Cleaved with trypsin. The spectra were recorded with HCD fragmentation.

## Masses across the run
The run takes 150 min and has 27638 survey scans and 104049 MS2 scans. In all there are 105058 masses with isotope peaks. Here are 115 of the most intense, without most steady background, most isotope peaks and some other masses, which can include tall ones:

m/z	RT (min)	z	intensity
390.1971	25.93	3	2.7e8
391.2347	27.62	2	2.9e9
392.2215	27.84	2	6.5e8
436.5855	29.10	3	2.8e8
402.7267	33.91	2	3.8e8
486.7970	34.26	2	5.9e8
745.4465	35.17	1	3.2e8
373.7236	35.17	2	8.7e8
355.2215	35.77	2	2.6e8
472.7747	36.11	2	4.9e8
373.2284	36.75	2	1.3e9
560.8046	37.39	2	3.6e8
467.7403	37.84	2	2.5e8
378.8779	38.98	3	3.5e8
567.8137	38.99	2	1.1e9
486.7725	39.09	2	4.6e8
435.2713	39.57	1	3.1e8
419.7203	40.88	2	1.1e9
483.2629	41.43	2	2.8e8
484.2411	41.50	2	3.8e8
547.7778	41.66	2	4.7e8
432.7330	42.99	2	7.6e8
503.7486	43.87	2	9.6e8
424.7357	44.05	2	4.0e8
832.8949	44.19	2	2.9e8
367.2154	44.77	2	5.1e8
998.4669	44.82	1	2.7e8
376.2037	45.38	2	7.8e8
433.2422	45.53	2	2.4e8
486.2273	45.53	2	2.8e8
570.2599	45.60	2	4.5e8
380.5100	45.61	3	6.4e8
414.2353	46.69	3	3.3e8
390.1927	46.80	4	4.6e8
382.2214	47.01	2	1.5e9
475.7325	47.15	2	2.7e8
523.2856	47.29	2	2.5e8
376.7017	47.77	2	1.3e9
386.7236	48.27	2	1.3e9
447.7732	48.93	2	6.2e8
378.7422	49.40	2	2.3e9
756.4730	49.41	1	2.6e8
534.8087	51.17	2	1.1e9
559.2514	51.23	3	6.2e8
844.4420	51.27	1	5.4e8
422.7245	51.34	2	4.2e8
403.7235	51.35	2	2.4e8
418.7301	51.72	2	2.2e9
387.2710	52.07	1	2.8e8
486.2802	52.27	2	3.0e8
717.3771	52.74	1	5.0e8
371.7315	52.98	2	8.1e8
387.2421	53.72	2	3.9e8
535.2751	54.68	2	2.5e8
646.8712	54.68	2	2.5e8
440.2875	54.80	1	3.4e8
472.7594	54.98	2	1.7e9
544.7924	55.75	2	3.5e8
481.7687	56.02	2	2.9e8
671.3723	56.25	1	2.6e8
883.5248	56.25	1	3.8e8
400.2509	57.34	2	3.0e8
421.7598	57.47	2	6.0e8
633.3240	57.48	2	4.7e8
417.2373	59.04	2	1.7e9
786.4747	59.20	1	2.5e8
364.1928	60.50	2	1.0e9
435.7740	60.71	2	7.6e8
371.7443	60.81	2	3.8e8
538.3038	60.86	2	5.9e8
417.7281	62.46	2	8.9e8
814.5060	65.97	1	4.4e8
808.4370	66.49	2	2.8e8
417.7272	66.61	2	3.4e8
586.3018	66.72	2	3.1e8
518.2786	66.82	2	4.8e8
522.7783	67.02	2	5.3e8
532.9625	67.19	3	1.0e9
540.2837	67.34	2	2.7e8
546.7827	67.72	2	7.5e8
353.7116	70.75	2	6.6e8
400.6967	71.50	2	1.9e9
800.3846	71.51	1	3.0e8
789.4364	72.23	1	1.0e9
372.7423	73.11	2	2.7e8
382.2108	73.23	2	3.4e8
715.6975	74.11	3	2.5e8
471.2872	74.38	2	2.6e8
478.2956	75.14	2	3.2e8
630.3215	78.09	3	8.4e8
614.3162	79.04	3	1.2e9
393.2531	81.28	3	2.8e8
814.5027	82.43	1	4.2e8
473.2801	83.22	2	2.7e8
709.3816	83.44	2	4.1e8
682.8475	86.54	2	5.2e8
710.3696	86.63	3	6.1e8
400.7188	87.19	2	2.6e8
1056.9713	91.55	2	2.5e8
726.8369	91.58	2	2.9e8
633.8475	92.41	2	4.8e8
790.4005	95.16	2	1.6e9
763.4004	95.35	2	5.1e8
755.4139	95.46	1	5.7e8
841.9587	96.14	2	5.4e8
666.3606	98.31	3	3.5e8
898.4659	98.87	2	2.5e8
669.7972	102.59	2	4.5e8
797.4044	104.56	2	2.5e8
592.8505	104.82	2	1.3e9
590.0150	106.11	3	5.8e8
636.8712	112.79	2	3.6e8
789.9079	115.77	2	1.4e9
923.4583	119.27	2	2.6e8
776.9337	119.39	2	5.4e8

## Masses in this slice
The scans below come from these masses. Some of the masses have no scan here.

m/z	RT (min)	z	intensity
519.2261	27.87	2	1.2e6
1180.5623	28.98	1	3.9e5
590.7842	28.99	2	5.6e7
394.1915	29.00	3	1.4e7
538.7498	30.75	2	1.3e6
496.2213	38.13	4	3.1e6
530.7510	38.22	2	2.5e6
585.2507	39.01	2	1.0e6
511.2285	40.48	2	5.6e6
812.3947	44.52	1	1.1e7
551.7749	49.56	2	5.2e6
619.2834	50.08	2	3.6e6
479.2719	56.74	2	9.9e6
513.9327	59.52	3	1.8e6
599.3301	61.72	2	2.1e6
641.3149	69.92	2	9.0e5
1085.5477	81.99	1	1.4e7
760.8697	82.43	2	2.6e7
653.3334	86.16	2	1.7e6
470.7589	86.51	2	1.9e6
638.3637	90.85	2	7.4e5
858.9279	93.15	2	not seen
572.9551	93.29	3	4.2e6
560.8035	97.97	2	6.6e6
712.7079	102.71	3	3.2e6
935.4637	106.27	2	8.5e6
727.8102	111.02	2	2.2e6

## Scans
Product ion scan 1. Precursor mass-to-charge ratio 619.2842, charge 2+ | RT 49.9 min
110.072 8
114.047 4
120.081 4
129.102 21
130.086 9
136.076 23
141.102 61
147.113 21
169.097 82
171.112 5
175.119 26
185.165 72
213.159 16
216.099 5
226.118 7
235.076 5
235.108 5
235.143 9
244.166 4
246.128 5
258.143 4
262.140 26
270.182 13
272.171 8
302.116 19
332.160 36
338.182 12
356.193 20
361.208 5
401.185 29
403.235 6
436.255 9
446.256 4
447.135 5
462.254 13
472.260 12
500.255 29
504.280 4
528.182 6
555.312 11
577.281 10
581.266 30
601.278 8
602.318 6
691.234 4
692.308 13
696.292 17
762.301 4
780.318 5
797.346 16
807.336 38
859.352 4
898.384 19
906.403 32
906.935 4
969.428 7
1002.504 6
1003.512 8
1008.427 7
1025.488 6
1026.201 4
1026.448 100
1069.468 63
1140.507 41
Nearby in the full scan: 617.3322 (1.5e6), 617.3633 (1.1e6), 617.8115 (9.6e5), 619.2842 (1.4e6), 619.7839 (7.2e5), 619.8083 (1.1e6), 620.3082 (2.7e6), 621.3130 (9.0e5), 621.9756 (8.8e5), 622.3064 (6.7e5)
Assignments: 129.10 [y1-H2O], 130.09 [y1-NH3], 136.08 [imm. Y], 141.10 [a2], 147.11 [y1], 169.10 [b2], 235.11 [AY internal], 262.14 [y2], 332.16 [b3], 361.21 [y3], 447.14 [DDDT internal], 462.25 [y4], 577.28 [y5], 692.31 [y6], 807.34 [y7], 859.35 [b8-H2O], 906.40 [y8], 1069.47 [y9], 1140.51 [y10]
ID: PAYVDDDTVDK (high, 99%)

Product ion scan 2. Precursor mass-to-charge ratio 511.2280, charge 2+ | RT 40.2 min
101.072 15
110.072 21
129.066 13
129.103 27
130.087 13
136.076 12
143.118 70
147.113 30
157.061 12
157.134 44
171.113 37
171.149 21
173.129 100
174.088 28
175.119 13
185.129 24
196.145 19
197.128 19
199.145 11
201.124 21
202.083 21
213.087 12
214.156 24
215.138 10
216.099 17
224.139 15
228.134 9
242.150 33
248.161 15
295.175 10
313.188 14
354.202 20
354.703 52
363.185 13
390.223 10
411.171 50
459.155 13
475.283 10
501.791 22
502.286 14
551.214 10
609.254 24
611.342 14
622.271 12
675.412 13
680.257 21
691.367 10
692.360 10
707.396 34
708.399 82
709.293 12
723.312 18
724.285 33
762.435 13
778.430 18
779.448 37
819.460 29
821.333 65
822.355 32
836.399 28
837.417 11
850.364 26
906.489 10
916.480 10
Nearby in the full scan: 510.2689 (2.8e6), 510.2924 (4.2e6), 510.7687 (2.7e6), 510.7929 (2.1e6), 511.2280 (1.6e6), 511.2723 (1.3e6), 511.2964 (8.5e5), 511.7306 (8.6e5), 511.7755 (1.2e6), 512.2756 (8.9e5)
Assignments: 129.10 [y1-H2O], 130.09 [y1-NH3], 147.11 [y1], 173.13 [a2], 201.12 [b2], 363.19 [y3], 411.17 [y7++], 459.16 [PDMD internal], 609.25 [y5], 724.29 [y6], 821.33 [y7]
ID: TVPDMDSEK (high, 99%)

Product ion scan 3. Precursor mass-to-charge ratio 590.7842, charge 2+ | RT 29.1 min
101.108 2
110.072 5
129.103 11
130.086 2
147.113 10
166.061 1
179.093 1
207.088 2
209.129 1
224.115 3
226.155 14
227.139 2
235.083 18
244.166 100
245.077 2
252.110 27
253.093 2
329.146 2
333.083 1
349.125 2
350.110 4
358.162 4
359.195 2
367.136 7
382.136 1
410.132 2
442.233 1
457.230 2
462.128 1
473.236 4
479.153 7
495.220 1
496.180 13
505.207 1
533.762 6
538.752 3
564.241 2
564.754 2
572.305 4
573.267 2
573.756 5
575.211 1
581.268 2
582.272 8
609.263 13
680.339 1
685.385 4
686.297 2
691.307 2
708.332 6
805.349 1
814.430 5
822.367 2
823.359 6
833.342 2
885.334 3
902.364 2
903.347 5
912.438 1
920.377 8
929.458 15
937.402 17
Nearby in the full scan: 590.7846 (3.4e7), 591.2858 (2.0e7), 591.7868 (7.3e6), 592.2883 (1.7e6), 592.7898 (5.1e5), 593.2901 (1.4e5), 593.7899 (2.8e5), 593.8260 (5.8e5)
Assignments: 101.11 [imm. K], 110.07 [imm. H], 129.10 [y1-H2O], 130.09 [y1-NH3], 147.11 [y1], 224.12 [a2], 226.16 [y2-H2O], 227.14 [y2-NH3], 235.08 [b2-NH3], 244.17 [y2], 245.08 [DE internal], 252.11 [b2], 253.09 [HD internal], 329.15 [VND internal], 349.13 [b3-H2O], 350.11 [b3-NH3], 358.16 [DEI internal], 359.20 [y3], 367.14 [b3], 382.14 [HDE internal], 442.23 [IVND internal], 457.23 [DEIV internal], 473.24 [y4], 479.15 [b4-NH3], 495.22 [HDEI internal], 496.18 [b4], 533.76 [y9++], 572.31 [y5], 581.27 [a5], 582.27 [precursor-NH3++], 609.26 [b5], 680.34 [a6], 685.39 [y6], 691.31 [b6-NH3], 708.33 [b6], 805.35 [b7-NH3], 814.43 [y7], 822.37 [b7], 912.44 [y8-NH3], 920.38 [b8-NH3], 929.46 [y8], 937.40 [b8]
ID: NHDEIVNDPK (high, 99%)

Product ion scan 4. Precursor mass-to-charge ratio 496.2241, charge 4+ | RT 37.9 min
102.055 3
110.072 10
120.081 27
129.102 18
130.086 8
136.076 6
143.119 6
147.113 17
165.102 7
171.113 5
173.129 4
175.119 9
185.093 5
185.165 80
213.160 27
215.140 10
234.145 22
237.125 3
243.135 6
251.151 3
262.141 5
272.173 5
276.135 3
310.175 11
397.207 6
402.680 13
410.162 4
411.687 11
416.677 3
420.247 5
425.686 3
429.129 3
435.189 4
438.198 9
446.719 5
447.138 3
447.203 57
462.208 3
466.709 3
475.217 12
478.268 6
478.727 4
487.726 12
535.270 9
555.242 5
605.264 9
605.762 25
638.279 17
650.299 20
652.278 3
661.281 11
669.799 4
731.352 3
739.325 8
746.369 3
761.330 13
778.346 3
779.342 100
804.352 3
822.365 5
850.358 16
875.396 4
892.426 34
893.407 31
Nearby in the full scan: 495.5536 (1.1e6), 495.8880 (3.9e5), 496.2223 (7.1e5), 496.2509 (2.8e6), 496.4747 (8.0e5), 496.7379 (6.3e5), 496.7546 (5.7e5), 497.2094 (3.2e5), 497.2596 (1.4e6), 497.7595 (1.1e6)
Assignments: 102.06 [imm. E], 110.07 [imm. H], 129.10 [y1-H2O], 130.09 [y1-NH3], 147.11 [y1], 215.14 [a2], 234.15 [y2], 243.14 [b2], 535.27 [y5], 605.26 [b11++], 804.35 [y15-H2O++]
ID: IENADGEHEDVTHVSDSK (fairly high, 90%)
Likely co-fragmented peptide: VLEDDSVSK, 2+, precursor 496.25. Ions: 213.16 [b2], 420.25 [y4], 650.30 [y6], 779.34 [y7], 892.43 [y8]

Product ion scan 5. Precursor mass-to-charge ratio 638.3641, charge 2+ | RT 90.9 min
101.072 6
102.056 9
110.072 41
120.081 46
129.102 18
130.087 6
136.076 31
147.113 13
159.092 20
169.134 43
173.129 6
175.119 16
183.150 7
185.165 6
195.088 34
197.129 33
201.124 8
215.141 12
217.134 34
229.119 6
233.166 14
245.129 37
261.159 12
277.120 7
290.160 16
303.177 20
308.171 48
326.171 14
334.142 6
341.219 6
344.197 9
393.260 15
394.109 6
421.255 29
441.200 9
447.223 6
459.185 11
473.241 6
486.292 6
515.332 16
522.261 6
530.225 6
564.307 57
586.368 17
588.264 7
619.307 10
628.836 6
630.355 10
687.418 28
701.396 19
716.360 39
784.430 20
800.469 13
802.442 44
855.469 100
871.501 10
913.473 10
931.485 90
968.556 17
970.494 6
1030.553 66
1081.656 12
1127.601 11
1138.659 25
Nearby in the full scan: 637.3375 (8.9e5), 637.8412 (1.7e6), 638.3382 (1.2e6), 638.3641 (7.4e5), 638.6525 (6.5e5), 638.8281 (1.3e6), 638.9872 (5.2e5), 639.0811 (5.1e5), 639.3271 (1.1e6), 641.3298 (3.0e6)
Assignments: 110.07 [imm. H], 175.12 [y1], 195.09 [b2], 290.16 [b3-H2O], 303.18 [y3], 308.17 [b3], 341.22 [NLL internal], 393.26 [a4], 421.26 [b4], 855.47 [y8], 968.56 [y9], 1138.66 [y11]
ID: HGLIPNLLDAGR (high, 99%)

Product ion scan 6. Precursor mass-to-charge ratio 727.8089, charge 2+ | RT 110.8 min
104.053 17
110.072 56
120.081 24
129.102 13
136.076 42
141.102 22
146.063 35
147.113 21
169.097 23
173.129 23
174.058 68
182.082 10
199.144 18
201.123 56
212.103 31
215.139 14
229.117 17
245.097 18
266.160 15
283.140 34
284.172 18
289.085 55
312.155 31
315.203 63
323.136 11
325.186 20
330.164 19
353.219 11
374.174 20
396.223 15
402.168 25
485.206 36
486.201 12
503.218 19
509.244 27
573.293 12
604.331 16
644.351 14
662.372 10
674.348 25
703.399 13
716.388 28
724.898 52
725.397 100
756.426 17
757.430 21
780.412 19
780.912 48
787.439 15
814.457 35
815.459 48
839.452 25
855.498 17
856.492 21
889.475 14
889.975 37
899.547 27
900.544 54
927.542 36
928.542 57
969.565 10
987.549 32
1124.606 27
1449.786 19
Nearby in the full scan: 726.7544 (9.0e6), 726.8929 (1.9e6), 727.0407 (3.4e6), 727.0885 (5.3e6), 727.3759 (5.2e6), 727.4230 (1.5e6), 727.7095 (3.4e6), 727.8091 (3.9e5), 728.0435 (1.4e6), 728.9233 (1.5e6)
Assignments: none made
ID: unidentified

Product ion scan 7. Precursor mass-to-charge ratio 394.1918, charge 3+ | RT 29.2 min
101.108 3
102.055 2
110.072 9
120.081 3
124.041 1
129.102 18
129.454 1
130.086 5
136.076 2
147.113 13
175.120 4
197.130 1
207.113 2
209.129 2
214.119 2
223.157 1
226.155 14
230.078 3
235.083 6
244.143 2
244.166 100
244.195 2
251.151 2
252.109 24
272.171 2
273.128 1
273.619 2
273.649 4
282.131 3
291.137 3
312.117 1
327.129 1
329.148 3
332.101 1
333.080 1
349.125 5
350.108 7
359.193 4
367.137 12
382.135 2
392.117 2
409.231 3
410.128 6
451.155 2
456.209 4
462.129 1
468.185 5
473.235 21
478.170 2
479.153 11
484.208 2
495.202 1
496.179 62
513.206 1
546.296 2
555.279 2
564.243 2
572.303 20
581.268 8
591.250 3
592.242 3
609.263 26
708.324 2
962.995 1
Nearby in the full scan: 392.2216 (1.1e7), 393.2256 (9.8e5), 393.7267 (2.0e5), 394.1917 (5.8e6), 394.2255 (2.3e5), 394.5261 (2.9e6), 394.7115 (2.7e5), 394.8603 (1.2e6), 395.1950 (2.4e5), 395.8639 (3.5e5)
The same neutral mass as scan 3, at another charge and at about the same time. Shared peaks include that scan's b4, b5, b6, y1, y2, y3, y4 and y5.
Assignments: 101.11 [imm. K], 102.06 [imm. E], 110.07 [imm. H], 129.10 [y1-H2O], 130.09 [y1-NH3], 147.11 [y1], 214.12 [VN internal], 226.16 [y2-H2O], 230.08 [ND internal], 235.08 [b2-NH3], 244.17 [y2], 252.11 [b2], 327.13 [NDP internal], 329.15 [VND internal], 349.13 [b3-H2O], 350.11 [b3-NH3], 359.19 [y3], 367.14 [b3], 382.14 [HDE internal], 456.21 [y4-NH3], 468.19 [a4], 473.24 [y4], 478.17 [b4-H2O], 479.15 [b4-NH3], 496.18 [b4], 555.28 [y5-NH3], 572.30 [y5], 581.27 [a5], 591.25 [b5-H2O], 592.24 [b5-NH3], 609.26 [b5], 708.32 [b6]
ID: NHDEIVNDPK (high, 99%)

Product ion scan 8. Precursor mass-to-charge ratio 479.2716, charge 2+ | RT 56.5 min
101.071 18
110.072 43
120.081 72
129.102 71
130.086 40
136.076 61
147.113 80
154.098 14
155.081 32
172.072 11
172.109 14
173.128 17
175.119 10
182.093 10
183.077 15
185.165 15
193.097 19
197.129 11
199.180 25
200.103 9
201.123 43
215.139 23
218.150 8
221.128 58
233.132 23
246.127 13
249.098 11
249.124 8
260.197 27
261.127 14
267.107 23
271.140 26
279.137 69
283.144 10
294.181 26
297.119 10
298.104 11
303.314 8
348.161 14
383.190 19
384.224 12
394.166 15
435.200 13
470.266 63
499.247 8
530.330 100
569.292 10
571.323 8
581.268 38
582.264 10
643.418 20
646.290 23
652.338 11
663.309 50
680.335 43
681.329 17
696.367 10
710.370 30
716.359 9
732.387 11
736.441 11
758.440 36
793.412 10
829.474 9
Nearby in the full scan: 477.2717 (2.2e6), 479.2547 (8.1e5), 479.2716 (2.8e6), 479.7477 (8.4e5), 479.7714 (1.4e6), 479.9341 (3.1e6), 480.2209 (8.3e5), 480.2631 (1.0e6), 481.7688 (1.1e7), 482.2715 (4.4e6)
Assignments: 101.07 [a1], 129.10 [y1-H2O], 130.09 [y1-NH3], 147.11 [y1], 172.11 [a2], 182.09 [b2-H2O], 183.08 [b2-NH3], 200.10 [b2], 260.20 [y2], 271.14 [GNV internal], 297.12 [b3-H2O], 298.10 [b3-NH3], 384.22 [IGNV internal], 470.27 [precursor-H2O++], 530.33 [y5], 581.27 [b6-H2O], 643.42 [y6], 680.34 [b7-H2O], 758.44 [y7], 829.47 [y8]
ID: QADIGNVIK (high, 99%)

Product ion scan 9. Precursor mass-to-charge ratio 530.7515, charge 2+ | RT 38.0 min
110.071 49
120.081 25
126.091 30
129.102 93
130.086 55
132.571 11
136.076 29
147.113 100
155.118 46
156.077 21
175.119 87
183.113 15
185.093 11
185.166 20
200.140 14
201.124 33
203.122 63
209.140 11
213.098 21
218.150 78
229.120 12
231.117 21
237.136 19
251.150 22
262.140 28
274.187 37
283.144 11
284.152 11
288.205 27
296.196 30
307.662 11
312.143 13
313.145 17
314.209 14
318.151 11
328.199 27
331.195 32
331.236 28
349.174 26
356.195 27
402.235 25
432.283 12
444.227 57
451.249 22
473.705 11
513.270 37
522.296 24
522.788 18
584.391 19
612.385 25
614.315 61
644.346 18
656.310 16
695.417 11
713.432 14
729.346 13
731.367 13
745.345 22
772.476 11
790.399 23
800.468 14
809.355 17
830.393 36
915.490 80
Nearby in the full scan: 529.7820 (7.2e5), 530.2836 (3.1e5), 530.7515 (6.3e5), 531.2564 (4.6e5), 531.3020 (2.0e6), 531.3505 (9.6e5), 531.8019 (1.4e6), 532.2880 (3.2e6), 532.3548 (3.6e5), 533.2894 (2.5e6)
Assignments: 129.10 [y1-H2O], 130.09 [y1-NH3], 147.11 [y1], 203.12 [a2], 231.12 [b2], 307.66 [y6++], 331.20 [y3], 402.24 [y4], 614.32 [y6], 729.35 [y7], 809.36 [b8-H2O], 830.39 [y8]
ID: VMTDPDAPSK (high, 99%)

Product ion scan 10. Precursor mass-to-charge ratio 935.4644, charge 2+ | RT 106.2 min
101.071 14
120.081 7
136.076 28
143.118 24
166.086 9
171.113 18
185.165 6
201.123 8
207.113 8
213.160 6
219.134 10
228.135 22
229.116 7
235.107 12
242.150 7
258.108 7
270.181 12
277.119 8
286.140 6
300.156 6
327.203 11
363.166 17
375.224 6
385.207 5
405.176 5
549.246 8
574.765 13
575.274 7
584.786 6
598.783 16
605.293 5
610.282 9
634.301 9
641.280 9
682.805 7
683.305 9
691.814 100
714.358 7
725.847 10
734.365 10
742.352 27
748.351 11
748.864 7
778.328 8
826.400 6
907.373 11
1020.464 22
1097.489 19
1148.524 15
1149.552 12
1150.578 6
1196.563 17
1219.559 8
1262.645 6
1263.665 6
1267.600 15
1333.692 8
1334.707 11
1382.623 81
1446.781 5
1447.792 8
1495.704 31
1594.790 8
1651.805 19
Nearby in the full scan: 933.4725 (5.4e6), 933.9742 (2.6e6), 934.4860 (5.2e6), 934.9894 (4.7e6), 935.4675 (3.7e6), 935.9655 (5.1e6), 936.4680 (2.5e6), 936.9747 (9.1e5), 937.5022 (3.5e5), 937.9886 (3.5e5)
Assignments: 101.07 [imm. Q], 136.08 [imm. Y], 143.12 [VA-CO internal], 171.11 [VA internal], 185.17 [LV-CO internal], 201.12 [y2-H2O], 207.11 [a2], 213.16 [LV internal], 219.13 [y2], 235.11 [b2], 242.15 [QI internal], 270.18 [LVG internal], 286.14 [VAD internal], 300.16 [EVA internal], 363.17 [b3], 375.22 [y4], 385.21 [DLVG internal], 549.25 [b9++], 598.78 [b10++], 605.29 [b5], 634.30 [b11++], 641.28 [PEEVAD internal], 682.81 [b12-H2O++], 683.31 [b12-NH3++], 691.81 [b12++], 714.36 [a6], 742.35 [b6], 748.35 [b13++], 826.40 [b15++], 1097.49 [b9], 1196.56 [b10], 1267.60 [b11], 1382.62 [b12], 1495.70 [b13], 1594.79 [b14], 1651.81 [b15]
ID: YAQIEHPEEVADLVGIS (high, 99%)

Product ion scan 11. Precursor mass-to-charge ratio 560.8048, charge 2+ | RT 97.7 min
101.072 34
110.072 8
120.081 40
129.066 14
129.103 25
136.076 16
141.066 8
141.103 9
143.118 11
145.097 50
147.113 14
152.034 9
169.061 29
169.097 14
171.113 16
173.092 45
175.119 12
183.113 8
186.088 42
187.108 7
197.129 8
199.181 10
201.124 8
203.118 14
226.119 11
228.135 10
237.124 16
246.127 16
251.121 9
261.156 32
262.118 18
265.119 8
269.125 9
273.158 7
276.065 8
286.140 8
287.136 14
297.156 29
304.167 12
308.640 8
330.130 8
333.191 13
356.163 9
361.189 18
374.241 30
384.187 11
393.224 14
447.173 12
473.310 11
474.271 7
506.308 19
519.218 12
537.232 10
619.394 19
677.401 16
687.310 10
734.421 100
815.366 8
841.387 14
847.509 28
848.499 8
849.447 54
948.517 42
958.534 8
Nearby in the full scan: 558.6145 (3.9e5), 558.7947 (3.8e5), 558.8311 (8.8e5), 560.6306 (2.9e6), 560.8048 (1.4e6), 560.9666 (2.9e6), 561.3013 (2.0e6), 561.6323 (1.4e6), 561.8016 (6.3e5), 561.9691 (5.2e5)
Assignments: 120.08 [imm. F], 145.10 [a2], 173.09 [b2], 175.12 [y1], 286.14 [AVD internal], 330.13 [VDD internal], 393.22 [y3], 506.31 [y4], 619.39 [y5], 734.42 [y6], 849.45 [y7], 948.52 [y8]
ID: TAVDDIIAFR (high, 99%)

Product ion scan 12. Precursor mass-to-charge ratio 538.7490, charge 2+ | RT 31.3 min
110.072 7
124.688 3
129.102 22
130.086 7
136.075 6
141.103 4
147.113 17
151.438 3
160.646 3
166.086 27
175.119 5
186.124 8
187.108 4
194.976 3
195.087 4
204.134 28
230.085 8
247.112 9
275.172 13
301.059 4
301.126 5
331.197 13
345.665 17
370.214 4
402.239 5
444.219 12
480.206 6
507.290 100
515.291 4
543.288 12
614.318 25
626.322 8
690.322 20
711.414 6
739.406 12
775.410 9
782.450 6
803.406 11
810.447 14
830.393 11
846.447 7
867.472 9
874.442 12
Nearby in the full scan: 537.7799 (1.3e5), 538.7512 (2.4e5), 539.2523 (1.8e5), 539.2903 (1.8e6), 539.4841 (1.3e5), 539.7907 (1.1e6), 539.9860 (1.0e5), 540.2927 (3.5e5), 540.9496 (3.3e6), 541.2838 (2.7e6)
Against scan 9, this peptide measures about 16.00 Da heavier. Shared peaks include that scan's y1, y3, y4, y6 and y8. Shifted by that mass: that scan's b2 to 247.11.
Assignments: 129.10 [y1-H2O], 130.09 [y1-NH3], 147.11 [y1], 247.11 [b2], 331.20 [y3], 402.24 [y4], 480.21 [y9-H2O++], 614.32 [y6], 830.39 [y8]
ID: VM[Oxidation]TDPDAPSK (high, 99%)

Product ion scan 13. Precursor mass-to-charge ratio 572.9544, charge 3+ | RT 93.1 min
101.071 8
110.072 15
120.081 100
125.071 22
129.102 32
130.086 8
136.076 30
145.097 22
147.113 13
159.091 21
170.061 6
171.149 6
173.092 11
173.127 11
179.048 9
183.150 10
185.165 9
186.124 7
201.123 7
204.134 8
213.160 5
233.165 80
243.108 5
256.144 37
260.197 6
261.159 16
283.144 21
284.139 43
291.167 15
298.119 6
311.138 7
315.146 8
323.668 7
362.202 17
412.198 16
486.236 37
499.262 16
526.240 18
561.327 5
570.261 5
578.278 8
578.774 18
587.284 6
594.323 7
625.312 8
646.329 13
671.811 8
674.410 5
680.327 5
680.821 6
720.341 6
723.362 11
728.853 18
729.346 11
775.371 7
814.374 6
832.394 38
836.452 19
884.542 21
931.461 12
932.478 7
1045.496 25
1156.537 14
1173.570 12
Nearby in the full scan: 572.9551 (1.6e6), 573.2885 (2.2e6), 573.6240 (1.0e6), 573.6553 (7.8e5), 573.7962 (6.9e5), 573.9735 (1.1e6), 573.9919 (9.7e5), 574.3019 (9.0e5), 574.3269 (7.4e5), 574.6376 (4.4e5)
Assignments: 101.07 [imm. Q], 110.07 [imm. H], 120.08 [imm. F], 129.10 [y1-H2O], 130.09 [y1-NH3], 147.11 [y1], 159.09 [imm. W], 173.09 [y4-NH3++], 186.12 [y2-H2O], 204.13 [y2], 233.17 [a2], 243.11 [QN internal], 256.14 [PW-CO internal], 261.16 [b2], 284.14 [PW internal], 291.17 [y3], 315.15 [WQ internal], 323.67 [y6++], 362.20 [y4], 412.20 [PWQ internal], 486.24 [y13+++], 499.26 [y5], 526.24 [PWQN internal], 578.28 [y11-H2O++], 578.77 [y11-NH3++], 587.28 [y11++], 625.31 [PWQNV internal], 646.33 [y6], 671.81 [y12-NH3++], 680.33 [y12++], 720.34 [y13-NH3++], 728.85 [y13++], 775.37 [y7], 814.37 [y8-H2O], 832.39 [y8], 931.46 [y9], 1045.50 [y10], 1156.54 [y11-NH3], 1173.57 [y11]
ID: LFPWQNVGEFHASGK (high, 99%)

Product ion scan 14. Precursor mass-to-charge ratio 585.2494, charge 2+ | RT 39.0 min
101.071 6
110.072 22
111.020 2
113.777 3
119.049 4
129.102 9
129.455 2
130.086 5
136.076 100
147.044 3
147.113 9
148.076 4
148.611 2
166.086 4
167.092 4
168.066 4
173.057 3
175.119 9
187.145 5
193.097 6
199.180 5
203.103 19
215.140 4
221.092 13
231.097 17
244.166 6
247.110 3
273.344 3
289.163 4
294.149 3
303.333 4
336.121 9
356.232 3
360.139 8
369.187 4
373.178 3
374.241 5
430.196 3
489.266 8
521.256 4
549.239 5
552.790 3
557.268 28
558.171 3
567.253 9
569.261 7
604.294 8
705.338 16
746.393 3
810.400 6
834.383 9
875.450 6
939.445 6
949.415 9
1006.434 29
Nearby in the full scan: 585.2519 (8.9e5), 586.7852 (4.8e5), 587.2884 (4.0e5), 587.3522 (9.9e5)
Assignments: 129.10 [y1-H2O], 130.09 [y1-NH3], 136.08 [imm. Y], 147.11 [y1], 173.06 [GD internal], 193.10 [a2], 203.10 [ET-CO internal], 221.09 [b2], 231.10 [ET internal], 336.12 [b3], 356.23 [y3-H2O], 374.24 [y3], 489.27 [y4], 604.29 [y5], 705.34 [y6], 834.38 [y7], 949.42 [y8], 1006.43 [y9]
ID: YGDETDDNIK (high, 99%)

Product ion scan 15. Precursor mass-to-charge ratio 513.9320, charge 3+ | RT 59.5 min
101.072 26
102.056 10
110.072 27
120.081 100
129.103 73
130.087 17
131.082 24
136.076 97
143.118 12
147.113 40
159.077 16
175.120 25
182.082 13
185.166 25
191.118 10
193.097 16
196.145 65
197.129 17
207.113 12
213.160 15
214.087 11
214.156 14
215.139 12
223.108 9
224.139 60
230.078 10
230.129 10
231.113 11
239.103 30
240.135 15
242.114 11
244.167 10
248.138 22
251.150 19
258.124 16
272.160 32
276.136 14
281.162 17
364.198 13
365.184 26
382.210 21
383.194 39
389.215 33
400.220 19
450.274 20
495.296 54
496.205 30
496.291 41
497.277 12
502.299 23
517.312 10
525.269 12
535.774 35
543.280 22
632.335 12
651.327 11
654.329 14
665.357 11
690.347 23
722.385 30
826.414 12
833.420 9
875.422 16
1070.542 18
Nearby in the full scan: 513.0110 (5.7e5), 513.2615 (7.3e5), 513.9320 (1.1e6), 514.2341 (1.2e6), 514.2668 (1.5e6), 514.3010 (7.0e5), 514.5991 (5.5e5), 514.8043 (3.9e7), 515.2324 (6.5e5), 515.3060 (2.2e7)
Assignments: 101.07 [imm. Q], 102.06 [imm. E], 120.08 [imm. F], 129.10 [y1-H2O], 130.09 [y1-NH3], 136.08 [imm. Y], 147.11 [y1], 389.22 [y4], 502.30 [y5], 525.27 [b5-H2O], 543.28 [b5], 665.36 [y6], 690.35 [b6], 722.39 [y7], 833.42 [y8-NH3], 875.42 [b8]
ID: KPETSFQGYLGNAK (high, 99%)

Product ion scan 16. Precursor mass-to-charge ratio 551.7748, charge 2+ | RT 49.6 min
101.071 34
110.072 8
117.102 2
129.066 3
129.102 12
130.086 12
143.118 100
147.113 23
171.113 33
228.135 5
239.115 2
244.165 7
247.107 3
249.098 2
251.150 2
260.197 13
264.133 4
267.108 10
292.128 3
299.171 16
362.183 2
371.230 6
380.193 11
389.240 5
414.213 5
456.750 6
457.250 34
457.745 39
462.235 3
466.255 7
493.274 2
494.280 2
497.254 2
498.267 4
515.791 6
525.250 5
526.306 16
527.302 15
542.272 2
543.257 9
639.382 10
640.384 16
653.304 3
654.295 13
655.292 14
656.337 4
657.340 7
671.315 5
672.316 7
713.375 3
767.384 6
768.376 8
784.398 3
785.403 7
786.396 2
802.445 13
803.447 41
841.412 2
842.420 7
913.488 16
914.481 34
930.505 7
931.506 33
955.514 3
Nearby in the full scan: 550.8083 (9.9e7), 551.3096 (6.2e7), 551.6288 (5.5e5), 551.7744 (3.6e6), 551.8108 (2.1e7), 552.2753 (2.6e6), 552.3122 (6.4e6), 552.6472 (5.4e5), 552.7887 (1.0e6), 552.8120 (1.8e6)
Assignments: 101.07 [a2], 129.07 [b2], 129.10 [y1-H2O], 130.09 [y1-NH3], 147.11 [y1], 244.17 [y2], 543.26 [precursor-NH3++], 639.38 [y6-H2O], 842.42 [y8-NH3]
ID: AGDSDNVSLPK (fairly high, 90%)

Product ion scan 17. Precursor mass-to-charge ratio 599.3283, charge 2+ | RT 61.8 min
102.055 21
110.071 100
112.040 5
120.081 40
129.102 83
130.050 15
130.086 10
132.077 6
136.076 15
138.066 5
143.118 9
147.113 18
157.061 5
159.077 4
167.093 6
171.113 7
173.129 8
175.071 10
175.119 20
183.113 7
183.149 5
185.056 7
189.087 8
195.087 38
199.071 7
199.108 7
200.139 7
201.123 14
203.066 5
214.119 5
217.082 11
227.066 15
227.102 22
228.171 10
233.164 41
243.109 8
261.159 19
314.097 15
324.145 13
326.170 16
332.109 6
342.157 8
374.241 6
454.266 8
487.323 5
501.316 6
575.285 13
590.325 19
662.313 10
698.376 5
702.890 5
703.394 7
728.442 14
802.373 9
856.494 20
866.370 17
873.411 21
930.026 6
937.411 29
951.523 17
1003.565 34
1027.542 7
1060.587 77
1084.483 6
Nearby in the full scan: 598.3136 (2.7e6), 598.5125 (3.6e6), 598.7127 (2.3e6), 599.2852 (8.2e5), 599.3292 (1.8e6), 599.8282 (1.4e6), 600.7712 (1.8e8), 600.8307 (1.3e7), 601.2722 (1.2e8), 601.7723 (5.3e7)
Assignments: 110.07 [imm. H], 120.08 [imm. F], 167.09 [a2], 175.12 [y1], 195.09 [b2], 324.15 [b3-H2O], 342.16 [b3], 501.32 [y4], 590.33 [precursor-H2O++], 728.44 [y6], 856.49 [y7], 1003.57 [y8], 1060.59 [y9]
ID: HGFQNINVLR (high, 99%)

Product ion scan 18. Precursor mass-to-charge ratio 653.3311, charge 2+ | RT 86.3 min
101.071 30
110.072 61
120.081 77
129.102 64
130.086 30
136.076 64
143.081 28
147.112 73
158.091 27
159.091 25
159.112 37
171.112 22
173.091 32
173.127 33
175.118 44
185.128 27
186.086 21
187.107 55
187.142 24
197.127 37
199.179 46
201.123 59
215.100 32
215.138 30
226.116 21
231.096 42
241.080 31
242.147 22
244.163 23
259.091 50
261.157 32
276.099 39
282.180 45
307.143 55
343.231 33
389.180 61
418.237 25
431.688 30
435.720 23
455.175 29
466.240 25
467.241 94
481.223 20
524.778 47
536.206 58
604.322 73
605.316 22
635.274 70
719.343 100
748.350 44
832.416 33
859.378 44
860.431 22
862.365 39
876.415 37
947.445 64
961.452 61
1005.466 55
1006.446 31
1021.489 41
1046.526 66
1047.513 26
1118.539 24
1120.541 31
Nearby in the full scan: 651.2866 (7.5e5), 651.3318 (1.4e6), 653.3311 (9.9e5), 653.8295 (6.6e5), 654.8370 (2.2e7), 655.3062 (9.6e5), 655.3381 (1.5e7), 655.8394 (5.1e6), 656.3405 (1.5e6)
Assignments: 101.07 [imm. Q], 129.10 [y1-H2O], 130.09 [y1-NH3], 147.11 [y1], 159.11 [a2], 187.11 [b2], 282.18 [b3-H2O], 307.14 [y2], 536.21 [y4], 635.27 [y5], 748.35 [y6], 859.38 [y7-NH3], 876.42 [y7], 1005.47 [y8], 1118.54 [y9]
ID: VSIEQLVNDC[Carbamidomethyl]K picked at isotope +1 (high, 99%)

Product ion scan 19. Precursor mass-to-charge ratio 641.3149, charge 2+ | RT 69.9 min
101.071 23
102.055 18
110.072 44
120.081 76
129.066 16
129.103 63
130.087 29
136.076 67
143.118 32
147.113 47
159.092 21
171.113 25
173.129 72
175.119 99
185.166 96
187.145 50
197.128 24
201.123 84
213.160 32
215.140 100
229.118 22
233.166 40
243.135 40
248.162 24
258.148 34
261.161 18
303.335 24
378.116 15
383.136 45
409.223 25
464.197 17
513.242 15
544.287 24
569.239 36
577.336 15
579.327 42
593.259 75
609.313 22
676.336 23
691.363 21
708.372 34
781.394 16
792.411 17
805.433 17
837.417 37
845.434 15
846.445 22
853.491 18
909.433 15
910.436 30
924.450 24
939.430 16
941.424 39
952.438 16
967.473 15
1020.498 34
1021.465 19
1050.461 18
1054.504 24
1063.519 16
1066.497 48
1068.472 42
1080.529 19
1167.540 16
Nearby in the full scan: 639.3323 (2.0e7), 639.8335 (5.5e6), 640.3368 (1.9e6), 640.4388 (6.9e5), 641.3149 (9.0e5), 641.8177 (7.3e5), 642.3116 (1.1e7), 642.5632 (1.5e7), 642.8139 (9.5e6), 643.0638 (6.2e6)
Assignments: 102.06 [imm. E], 120.08 [imm. F], 175.12 [y1], 187.15 [a2], 197.13 [b2-H2O], 215.14 [b2], 409.22 [y3], 579.33 [y5], 708.37 [y6], 837.42 [y7], 952.44 [y8], 1066.50 [y9], 1167.54 [y10]
ID: LTNDEEGIFSR picked at isotope +1 (high, 99%)

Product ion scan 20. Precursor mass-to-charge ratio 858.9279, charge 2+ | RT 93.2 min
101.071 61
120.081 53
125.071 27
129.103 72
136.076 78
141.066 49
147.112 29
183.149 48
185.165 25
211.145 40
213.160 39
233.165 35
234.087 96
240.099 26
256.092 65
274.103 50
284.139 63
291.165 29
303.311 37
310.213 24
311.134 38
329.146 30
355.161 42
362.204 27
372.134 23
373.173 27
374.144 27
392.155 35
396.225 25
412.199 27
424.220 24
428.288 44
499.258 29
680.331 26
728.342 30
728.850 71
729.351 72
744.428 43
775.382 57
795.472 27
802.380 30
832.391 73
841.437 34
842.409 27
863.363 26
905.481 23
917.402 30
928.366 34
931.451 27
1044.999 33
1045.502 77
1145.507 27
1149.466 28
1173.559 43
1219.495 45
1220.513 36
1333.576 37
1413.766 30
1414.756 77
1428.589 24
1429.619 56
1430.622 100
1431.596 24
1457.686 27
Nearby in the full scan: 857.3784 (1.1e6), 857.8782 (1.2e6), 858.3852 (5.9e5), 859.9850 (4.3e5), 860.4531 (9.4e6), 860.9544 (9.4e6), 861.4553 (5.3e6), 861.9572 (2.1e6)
Same neutral mass as scan 13, at another charge and at about the same time. Shared peaks include that scan's y5, y7, y8, y9, y10, y11, y12++ and y13++.
Assignments: 101.07 [imm. Q], 120.08 [imm. F], 129.10 [y1-H2O], 147.11 [y1], 233.17 [a2], 291.17 [y3], 362.20 [y4], 412.20 [PWQ internal], 499.26 [y5], 680.33 [y12++], 728.85 [y13++], 729.35 [y13++ isotope], 775.38 [y7], 802.38 [y14++], 832.39 [y8], 931.45 [y9], 1045.50 [y10], 1173.56 [y11]
ID: LFPWQNVGEFHASGK (high, 99%)

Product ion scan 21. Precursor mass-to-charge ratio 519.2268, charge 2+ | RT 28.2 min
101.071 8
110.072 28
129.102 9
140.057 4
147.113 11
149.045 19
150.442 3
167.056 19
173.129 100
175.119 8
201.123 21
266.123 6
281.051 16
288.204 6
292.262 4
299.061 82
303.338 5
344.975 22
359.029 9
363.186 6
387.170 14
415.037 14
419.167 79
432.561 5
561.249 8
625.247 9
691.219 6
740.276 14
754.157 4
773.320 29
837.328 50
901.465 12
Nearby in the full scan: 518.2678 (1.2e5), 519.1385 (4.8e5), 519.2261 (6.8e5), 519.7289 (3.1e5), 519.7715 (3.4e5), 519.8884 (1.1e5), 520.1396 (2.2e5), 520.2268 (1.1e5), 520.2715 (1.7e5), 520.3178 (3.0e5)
Relative to scan 2, this peptide measures about 16.00 Da heavier. The peaks in common include that scan's b2, y1 and y3. Moved by the same mass, divided by the ion's charge: that scan's y5 to 625.25, y6 to 740.28, y7 to 837.33, y7++ to 419.17.
Assignments: 129.10 [y1-H2O], 147.11 [y1], 173.13 [a2], 201.12 [b2], 363.19 [y3], 387.17 [y7-CH4SO++], 419.17 [y7++], 561.25 [y5-CH4SO], 625.25 [y5], 691.22 [PDM[Oxidation]DSE internal], 740.28 [y6], 837.33 [y7]
ID: TVPDM[Oxidation]DSEK (high, 99%)

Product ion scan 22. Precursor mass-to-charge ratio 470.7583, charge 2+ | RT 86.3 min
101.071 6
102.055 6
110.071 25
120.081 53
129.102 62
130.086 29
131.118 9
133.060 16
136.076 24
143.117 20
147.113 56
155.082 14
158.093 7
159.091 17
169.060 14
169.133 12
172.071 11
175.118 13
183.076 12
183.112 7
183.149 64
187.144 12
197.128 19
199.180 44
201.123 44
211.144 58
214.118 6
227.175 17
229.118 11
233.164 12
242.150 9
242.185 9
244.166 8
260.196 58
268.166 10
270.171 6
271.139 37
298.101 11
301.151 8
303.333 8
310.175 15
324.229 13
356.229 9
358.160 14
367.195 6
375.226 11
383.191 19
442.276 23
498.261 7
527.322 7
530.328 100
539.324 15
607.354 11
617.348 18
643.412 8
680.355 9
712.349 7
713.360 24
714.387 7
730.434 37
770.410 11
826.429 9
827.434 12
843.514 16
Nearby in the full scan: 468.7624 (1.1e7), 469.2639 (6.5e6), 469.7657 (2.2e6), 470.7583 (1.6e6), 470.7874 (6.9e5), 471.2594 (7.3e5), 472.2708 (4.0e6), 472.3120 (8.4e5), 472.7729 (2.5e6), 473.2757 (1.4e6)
Compared with scan 8, this peptide measures about 17.03 Da lighter. Recurring here: scan 8's y1, y2, y5 and y6. Shifted by that mass: that scan's b2 to 183.08.
Assignments: 101.07 [imm. Q], 129.10 [y1-H2O], 130.09 [y1-NH3], 147.11 [y1], 155.08 [a2], 183.08 [b2], 242.19 [y2-H2O], 260.20 [y2], 271.14 [GNV internal], 298.10 [b3], 530.33 [y5], 643.41 [y6]
ID: [Gln->pyro-Glu]-QADIGNVIK (high, 99%)

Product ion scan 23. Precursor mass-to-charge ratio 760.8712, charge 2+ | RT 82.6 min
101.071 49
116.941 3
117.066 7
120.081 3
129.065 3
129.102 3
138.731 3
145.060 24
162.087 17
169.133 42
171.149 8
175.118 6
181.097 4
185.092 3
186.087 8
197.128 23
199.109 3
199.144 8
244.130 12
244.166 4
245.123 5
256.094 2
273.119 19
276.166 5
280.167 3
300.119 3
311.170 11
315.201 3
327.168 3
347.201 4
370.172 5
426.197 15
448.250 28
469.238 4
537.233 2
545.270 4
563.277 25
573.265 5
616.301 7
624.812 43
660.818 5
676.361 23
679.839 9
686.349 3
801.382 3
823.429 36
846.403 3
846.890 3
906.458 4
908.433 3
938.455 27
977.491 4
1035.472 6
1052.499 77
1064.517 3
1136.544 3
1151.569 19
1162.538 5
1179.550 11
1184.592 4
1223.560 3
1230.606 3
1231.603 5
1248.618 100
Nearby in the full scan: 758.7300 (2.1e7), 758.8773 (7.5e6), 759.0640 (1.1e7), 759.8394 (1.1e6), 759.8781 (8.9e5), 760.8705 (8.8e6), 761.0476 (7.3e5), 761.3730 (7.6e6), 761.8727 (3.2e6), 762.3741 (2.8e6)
Assignments: 129.10 [y1-H2O], 244.17 [y2], 280.17 [b3-H2O], 315.20 [y3], 660.82 [y12++], 908.43 [y8], 1136.54 [y10]
ID: VTPSDIDYDSIAPK (fairly high, 90%)

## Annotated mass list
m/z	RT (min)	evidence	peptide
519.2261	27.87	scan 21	TVPDM[Oxidation]DSEK
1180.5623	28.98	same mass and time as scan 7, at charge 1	NHDEIVNDPK
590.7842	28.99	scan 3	NHDEIVNDPK
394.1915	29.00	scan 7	NHDEIVNDPK
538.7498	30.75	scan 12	VM[Oxidation]TDPDAPSK
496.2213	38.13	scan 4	IENADGEHEDVTHVSDSK
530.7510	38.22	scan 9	VMTDPDAPSK
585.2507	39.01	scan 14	YGDETDDNIK
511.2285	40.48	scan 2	TVPDMDSEK
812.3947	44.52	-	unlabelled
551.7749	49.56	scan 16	AGDSDNVSLPK
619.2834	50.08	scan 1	PAYVDDDTVDK
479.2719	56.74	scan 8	QADIGNVIK
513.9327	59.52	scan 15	KPETSFQGYLGNAK
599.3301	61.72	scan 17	HGFQNINVLR
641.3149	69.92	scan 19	LTNDEEGIFSR picked at isotope +1
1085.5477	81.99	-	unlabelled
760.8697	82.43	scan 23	VTPSDIDYDSIAPK
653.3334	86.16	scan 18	VSIEQLVNDC[Carbamidomethyl]K picked at isotope +1
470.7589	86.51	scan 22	[Gln->pyro-Glu]-QADIGNVIK
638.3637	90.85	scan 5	HGLIPNLLDAGR
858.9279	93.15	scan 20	LFPWQNVGEFHASGK
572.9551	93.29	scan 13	LFPWQNVGEFHASGK
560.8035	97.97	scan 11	TAVDDIIAFR
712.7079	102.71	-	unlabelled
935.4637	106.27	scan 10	YAQIEHPEEVADLVGIS
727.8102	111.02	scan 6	unlabelled